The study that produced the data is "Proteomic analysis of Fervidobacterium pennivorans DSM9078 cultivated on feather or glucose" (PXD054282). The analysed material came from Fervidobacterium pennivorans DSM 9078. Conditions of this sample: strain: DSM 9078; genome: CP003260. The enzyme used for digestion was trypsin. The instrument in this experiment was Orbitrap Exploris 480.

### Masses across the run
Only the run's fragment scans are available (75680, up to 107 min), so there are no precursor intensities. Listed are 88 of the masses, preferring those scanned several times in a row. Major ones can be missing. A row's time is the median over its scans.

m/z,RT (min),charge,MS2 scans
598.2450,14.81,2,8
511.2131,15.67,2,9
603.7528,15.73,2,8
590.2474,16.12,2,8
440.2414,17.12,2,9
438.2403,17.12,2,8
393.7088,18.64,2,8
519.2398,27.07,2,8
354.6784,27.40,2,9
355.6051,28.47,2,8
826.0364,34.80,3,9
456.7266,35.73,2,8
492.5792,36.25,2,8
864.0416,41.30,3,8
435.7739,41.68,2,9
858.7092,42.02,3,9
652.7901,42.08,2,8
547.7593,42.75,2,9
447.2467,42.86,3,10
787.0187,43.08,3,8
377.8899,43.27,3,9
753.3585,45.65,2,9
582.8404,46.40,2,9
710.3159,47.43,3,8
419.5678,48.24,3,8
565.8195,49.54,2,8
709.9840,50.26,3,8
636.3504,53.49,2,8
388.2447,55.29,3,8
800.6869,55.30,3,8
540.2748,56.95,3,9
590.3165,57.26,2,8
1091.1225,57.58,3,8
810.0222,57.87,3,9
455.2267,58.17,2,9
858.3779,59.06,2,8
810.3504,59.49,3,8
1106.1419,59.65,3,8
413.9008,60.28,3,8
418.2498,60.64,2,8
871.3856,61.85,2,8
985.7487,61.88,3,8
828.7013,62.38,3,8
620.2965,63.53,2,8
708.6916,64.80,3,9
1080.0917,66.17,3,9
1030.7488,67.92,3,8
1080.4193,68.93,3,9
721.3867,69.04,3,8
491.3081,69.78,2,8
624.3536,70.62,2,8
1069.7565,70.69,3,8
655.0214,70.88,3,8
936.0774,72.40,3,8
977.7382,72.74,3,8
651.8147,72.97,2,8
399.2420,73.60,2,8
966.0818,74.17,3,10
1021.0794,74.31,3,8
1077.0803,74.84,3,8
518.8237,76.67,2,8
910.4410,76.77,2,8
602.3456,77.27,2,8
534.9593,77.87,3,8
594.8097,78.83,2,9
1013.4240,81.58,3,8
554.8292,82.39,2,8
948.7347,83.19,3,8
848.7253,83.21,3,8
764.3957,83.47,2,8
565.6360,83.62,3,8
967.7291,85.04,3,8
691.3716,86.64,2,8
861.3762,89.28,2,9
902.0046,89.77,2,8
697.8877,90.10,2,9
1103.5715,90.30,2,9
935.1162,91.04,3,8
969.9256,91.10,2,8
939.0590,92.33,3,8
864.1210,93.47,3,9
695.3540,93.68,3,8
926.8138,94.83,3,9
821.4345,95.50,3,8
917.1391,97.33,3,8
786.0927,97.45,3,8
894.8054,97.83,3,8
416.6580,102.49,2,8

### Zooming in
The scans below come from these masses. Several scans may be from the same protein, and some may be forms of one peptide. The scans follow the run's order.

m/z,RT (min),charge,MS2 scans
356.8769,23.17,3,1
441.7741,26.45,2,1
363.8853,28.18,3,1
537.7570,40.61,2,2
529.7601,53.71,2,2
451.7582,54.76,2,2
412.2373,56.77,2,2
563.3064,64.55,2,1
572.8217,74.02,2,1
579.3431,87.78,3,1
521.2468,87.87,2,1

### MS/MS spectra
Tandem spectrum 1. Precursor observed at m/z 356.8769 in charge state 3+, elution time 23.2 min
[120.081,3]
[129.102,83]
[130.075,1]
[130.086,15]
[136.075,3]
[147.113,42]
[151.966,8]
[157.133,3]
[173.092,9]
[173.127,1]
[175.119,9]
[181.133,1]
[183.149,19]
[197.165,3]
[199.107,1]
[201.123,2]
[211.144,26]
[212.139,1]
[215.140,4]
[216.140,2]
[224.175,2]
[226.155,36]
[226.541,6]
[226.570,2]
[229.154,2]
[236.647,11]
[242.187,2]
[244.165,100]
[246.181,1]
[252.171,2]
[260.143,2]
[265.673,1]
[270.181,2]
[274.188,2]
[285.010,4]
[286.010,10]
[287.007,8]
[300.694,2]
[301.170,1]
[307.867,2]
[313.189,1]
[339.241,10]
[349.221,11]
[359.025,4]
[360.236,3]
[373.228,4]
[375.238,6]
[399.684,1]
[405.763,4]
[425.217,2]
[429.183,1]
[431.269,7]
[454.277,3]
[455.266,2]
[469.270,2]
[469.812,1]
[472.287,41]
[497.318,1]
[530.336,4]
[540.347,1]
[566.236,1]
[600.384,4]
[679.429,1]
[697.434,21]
Fragment ions: none
Peptide call: no peptide assigned
Several fragments fit a peptide of similar m/z: MKIPKPTVR [z=3] - 175.12: y1+ | 260.14: b2+ | 274.19: y2+ | 373.23: b3+ | 375.24: y3+ | 472.29: y4+ | 600.38: y5+ | 697.43: y6+

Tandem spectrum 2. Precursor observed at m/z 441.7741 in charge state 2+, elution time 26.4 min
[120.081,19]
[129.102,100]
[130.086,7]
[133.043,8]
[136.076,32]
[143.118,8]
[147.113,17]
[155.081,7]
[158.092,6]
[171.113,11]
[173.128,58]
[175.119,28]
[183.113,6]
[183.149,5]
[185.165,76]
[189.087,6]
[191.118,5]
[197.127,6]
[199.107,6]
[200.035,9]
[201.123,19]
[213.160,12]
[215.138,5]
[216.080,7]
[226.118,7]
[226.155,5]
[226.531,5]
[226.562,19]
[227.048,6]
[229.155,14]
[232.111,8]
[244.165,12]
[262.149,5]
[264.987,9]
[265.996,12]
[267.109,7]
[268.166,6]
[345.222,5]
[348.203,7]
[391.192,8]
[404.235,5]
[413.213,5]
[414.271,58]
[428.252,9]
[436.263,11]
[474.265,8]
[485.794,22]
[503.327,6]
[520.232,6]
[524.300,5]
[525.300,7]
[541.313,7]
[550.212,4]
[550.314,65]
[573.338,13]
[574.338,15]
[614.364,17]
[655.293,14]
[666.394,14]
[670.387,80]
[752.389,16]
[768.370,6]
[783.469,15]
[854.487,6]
Fragment ions: 147.11: y1+ | 414.27: y4+ | 670.39: y7+ | 783.47: y8+ | 213.16: b2+ | 129.10: y1-H2O+ | 130.09: y1-NH3+ | 525.30: y5-NH3+ | 185.17: a2+ | 268.17: internal PGL
Peptide call: VIGAQPGLK (98%)

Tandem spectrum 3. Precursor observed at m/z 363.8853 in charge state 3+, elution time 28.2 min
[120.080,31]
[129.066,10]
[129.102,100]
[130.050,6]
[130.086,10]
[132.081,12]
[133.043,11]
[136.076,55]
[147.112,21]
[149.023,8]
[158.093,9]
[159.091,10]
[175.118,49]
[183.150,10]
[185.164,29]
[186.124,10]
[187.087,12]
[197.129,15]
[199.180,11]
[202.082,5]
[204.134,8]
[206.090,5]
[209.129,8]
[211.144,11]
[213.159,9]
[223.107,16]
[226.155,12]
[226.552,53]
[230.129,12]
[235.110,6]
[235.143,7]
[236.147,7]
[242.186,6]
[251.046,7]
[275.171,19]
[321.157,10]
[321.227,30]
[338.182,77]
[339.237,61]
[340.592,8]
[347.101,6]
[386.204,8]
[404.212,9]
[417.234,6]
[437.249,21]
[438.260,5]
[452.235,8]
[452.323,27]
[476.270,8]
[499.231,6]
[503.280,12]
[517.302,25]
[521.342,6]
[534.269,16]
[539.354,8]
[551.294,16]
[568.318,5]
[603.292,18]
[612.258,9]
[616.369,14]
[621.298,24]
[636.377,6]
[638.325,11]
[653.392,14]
Fragment ions: 175.12: y1+ | 338.18: y2+ | 437.25: y3+ | 551.29: y4+ | 638.33: y5+ | 226.16: b2+ | 339.24: b3+ | 452.32: b4+ | 539.35: b5+ | 653.39: b6+ | 158.09: y1-NH3+ | 321.16: y2-NH3+ | 534.27: y4-NH3+ | 621.30: y5-NH3+ | 209.13: b2-NH3+ | 321.23: b3-H2O+ | 521.34: b5-H2O+ | 183.15: internal PI-CO | 202.08: internal SN | 211.14: internal PI | 136.08: imm(Y)
Peptide call: KPIISNVYR (99%)

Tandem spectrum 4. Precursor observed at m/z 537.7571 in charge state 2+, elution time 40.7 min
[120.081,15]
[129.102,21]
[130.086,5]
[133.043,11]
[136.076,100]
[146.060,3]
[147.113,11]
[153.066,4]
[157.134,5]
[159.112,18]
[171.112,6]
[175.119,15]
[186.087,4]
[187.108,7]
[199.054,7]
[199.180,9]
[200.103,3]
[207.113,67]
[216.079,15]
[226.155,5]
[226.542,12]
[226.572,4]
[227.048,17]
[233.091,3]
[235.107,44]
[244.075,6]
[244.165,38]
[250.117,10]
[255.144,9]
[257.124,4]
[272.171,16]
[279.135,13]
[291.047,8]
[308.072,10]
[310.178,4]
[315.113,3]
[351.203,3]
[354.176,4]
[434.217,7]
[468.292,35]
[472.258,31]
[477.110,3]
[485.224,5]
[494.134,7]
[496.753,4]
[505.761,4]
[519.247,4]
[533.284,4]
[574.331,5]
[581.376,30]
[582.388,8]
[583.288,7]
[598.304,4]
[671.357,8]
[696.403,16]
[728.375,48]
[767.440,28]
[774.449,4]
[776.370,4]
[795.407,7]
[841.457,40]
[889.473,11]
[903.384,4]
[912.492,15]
Fragment ions: 175.12: y1+ | 272.17: y2+ | 468.29: y4+ | 581.38: y5+ | 696.40: y6+ | 767.44: y7+ | 308.07: b2+ | 494.13: b4+ | 255.14: y2-NH3+ | 244.08: b2-CH4SO+ | 315.11: b3-CH4SO+ | 133.04: a1+ | 505.76: p-CH4SO++
Peptide call: C[+57.0215]M[+15.9949]ADLPVPR (99%)

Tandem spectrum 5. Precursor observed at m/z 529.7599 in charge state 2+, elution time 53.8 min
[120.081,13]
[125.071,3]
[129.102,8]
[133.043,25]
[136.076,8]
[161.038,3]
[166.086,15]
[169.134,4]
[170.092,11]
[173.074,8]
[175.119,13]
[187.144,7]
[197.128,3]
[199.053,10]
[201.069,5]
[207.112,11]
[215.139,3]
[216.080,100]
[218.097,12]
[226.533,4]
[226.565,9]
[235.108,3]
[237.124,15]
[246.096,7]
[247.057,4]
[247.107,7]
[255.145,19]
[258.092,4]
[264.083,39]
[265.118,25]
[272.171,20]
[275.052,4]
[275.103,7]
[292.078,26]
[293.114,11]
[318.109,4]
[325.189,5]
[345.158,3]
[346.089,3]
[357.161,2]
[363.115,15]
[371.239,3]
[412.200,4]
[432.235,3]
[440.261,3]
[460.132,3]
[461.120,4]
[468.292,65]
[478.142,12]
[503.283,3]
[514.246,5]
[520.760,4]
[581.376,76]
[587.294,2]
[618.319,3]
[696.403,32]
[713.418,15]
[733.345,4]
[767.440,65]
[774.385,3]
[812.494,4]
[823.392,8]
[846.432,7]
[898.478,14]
Against scan 4, the neutral mass is about 15.99 Da lighter. Shared peaks include scan 4's y1+, y2+, y4+, y5+, y6+ and y7+. Shifted by that mass: scan 4's b2+ to 292.08, b4+ to 478.14.
Fragment ions: 175.12: y1+ | 272.17: y2+ | 371.24: y3+ | 468.29: y4+ | 581.38: y5+ | 696.40: y6+ | 767.44: y7+ | 898.48: y8+ | 292.08: b2+ | 363.12: b3+ | 478.14: b4+ | 255.15: y2-NH3+ | 460.13: b4-H2O+ | 133.04: a1+ | 264.08: a2+ | 169.13: internal PV-CO | 197.13: internal PV | 318.11: internal MAD
Peptide call: C[+57.0215]MADLPVPR (99%)

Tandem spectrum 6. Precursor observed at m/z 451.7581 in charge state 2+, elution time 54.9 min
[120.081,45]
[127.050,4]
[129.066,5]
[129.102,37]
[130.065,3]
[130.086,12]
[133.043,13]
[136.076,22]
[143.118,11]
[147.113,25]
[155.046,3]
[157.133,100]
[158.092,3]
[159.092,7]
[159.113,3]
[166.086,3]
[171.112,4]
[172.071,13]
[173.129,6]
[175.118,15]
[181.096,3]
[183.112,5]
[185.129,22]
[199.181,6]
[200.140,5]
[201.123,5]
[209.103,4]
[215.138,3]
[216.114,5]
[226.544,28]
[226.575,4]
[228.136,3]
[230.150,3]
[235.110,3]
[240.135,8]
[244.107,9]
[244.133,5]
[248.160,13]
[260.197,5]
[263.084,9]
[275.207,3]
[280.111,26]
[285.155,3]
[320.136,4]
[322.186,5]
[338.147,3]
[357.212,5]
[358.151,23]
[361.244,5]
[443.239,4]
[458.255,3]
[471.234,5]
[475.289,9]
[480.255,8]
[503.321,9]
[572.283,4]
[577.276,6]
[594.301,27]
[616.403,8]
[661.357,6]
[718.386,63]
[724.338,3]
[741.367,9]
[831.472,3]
Fragment ions: 147.11: y1+ | 248.16: y2+ | 361.24: y3+ | 475.29: y4+ | 718.39: y6+ | 831.47: y7+ | 185.13: b2+ | 129.10: y1-H2O+ | 130.09: y1-NH3+ | 230.15: y2-H2O+ | 458.26: y4-NH3+ | 157.13: a2+ | 443.24: p-NH3++ | 358.15: internal GWN | 471.23: internal LGWN | 159.09: imm(W)
Peptide call: ALGWNITK (99%)

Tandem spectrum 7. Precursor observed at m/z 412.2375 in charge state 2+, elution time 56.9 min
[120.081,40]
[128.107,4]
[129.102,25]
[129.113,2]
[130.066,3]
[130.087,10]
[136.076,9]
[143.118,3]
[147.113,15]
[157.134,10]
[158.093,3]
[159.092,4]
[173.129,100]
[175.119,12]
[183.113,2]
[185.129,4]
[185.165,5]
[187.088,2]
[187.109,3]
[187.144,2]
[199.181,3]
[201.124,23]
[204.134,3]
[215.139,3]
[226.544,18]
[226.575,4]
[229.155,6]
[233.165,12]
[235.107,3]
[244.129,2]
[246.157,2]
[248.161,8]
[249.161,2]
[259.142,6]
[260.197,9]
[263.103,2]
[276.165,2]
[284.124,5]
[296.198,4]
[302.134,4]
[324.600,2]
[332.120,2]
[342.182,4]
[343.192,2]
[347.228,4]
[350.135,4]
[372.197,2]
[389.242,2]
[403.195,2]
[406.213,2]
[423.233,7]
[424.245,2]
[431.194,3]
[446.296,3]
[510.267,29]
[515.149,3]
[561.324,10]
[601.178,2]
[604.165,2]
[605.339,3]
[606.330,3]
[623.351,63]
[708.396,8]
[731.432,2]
Fragment ions: 175.12: y1+ | 276.17: y2+ | 423.23: y3+ | 510.27: y4+ | 623.35: y5+ | 201.12: b2+ | 158.09: y1-NH3+ | 259.14: y2-NH3+ | 406.21: y3-NH3+ | 605.34: y5-H2O+ | 606.33: y5-NH3+ | 183.11: b2-H2O+ | 296.20: b3-H2O+ | 173.13: a2+ | 235.11: internal SF | 120.08: imm(F) | 129.11: imm(R)
Peptide call: SILSFTR (95%)

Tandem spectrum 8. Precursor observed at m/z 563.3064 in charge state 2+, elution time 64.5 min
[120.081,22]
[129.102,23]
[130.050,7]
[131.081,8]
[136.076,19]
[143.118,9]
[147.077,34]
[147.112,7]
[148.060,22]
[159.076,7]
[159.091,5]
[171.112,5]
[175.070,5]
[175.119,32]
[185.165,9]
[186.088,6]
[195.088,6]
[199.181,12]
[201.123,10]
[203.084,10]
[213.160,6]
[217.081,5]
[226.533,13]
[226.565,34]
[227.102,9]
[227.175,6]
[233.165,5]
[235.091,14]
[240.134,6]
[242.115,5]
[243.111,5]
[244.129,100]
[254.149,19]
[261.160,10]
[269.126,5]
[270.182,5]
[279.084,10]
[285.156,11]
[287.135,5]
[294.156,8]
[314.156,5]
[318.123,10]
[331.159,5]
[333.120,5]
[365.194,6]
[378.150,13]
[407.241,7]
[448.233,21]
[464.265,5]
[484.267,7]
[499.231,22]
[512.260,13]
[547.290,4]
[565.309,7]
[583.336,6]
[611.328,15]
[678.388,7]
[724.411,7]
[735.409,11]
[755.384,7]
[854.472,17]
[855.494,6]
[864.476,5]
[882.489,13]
Fragment ions: 147.08: y1+ | 244.13: y2+ | 755.38: y7+ | 484.27: y9++ | 159.08: b2+ | 565.31: b6+ | 678.39: b7+ | 735.41: b8+ | 882.49: b9+ | 130.05: y1-NH3+ | 227.10: y2-NH3+ | 254.15: b3-H2O+ | 547.29: b6-H2O+ | 864.48: b9-H2O+ | 131.08: a2+ | 270.18: internal IVG | 294.16: internal VGH | 365.19: internal GHIG | 407.24: internal IVGH | 120.08: imm(F)
Peptide call: GTIVGHIGFPQ (99%)

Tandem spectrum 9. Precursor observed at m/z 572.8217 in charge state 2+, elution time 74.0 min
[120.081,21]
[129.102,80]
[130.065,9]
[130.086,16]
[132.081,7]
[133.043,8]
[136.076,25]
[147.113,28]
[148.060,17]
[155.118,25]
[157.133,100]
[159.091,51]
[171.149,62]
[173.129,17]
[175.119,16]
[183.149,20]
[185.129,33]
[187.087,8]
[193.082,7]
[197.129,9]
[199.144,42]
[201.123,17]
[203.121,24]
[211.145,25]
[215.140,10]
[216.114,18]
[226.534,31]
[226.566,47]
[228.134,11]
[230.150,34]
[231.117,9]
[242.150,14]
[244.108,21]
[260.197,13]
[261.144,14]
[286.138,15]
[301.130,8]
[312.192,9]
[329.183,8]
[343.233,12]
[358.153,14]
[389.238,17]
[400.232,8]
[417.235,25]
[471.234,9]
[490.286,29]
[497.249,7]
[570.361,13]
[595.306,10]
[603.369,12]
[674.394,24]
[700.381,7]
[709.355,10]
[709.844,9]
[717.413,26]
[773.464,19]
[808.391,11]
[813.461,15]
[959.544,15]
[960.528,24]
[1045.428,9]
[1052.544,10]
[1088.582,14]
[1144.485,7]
Against scan 6, this peptide measures about 242.13 Da heavier. Shared peaks include that scan's b2+. Shifted by that mass: scan 6's y1+ to 389.24 (y3+ here), y2+ to 490.29 (y4+ here), y3+ to 603.37 (y5+ here), y4+ to 717.41 (y6+ here).
Fragment ions: 148.06: y1+ | 261.14: y2+ | 389.24: y3+ | 490.29: y4+ | 603.37: y5+ | 717.41: y6+ | 185.13: b2+ | 242.15: b3+ | 700.38: y6-NH3+ | 157.13: a2+ | 329.18: internal NIT | 343.23: internal ITK | 471.23: internal LGWN | 159.09: imm(W)
Peptide call: ALGWNITKIE (99%)

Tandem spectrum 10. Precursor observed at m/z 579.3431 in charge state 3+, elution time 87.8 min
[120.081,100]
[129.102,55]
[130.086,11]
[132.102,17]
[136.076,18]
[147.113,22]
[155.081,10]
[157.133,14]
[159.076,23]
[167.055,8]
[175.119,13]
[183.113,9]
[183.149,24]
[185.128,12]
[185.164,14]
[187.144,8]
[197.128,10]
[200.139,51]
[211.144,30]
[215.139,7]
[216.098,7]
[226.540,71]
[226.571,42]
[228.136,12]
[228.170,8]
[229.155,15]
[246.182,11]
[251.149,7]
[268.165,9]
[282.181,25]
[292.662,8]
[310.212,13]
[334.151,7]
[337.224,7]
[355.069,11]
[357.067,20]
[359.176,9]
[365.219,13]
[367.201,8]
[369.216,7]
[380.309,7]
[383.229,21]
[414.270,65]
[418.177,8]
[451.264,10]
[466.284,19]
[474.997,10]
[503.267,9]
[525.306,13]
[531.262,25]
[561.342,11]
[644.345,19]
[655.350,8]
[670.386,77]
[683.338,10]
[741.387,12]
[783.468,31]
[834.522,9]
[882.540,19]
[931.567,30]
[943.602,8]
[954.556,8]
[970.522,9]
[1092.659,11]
Compared with scan 2, this peptide measures about 853.47 Da heavier. The peaks in common include scan 2's y1+, y4+, y7+ and y8+.
Fragment ions: 147.11: y1+ | 414.27: y4+ | 670.39: y7+ | 783.47: y8+ | 882.54: y9+ | 1092.66: y11+ | 185.13: b2+ | 531.26: b5+ | 644.35: b6+ | 741.39: b7+ | 129.10: y1-H2O+ | 130.09: y1-NH3+ | 525.31: y5-NH3+ | 268.17: b3-H2O+ | 157.13: a2+ | 503.27: a5+ | 310.21: internal PIV | 359.18: internal NMI | 418.18: internal ATNM
Peptide call: IATNMIPIVIGAQPGLK (99%)

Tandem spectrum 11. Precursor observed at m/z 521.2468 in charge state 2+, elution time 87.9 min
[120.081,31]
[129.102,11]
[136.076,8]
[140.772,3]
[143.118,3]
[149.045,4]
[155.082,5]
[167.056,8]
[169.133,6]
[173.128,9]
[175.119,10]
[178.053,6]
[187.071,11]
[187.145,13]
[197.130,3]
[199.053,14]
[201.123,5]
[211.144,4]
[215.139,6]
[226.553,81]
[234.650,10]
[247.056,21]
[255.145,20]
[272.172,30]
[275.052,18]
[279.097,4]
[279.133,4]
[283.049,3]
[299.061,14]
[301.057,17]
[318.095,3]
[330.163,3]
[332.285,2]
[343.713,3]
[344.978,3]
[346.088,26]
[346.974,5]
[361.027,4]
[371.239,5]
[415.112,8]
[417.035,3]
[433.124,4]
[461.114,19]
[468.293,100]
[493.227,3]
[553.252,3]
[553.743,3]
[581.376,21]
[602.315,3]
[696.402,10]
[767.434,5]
Against scan 5, the neutral mass is about 17.03 Da lighter. Shared peaks include scan 5's y1+, y2+, y3+, y4+, y5+, y6+ and y7+. Moved by the same mass: that scan's b2+ to 275.05, b3+ to 346.09, b4+ to 461.11.
Fragment ions: 175.12: y1+ | 272.17: y2+ | 371.24: y3+ | 468.29: y4+ | 234.65: y4++ | 581.38: y5+ | 696.40: y6+ | 767.43: y7+ | 275.05: b2+ | 346.09: b3+ | 461.11: b4+ | 255.15: y2-NH3+ | 247.06: a2+ | 318.10: a3+ | 433.12: a4+ | 169.13: internal PV-CO | 187.07: internal AD | 197.13: internal PV | 211.14: internal LP
Peptide call: C[+39.9949]MADLPVPR (75%); else something unlisted (25%)

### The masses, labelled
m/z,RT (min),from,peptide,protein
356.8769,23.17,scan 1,no label,-
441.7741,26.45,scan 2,VIGAQPGLK,Uncharacterized protein (H9UEU5)
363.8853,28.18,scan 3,KPIISNVYR,Uncharacterized protein (H9UEU5)
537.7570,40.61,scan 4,C[+57.0215]M[+15.9949]ADLPVPR,Uncharacterized protein (H9UEU5)
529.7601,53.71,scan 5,C[+57.0215]MADLPVPR,Uncharacterized protein (H9UEU5)
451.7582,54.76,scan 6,ALGWNITK,Uncharacterized protein (H9UEU5)
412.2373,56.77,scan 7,SILSFTR,Uncharacterized protein (H9UEU5)
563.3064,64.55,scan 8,GTIVGHIGFPQ,Uncharacterized protein (H9UEU5)
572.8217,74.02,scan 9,ALGWNITKIE,Uncharacterized protein (H9UEU5)
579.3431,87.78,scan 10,IATNMIPIVIGAQPGLK,Uncharacterized protein (H9UEU5)
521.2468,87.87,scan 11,C[+39.9949]MADLPVPR (uncertain),"Uncharacterized protein (H9UEU5), if the peptide is right"

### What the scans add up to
- Scans 2, 3, 4, 5, 6, 7, 8, 9 and 10: 8 peptides of Uncharacterized protein (Ferpe_1990, H9UEU5). These scans cover residues 190-200, 208-217, 221-229 and 304-336 of its 336 residues. Scan 11 may belong here too.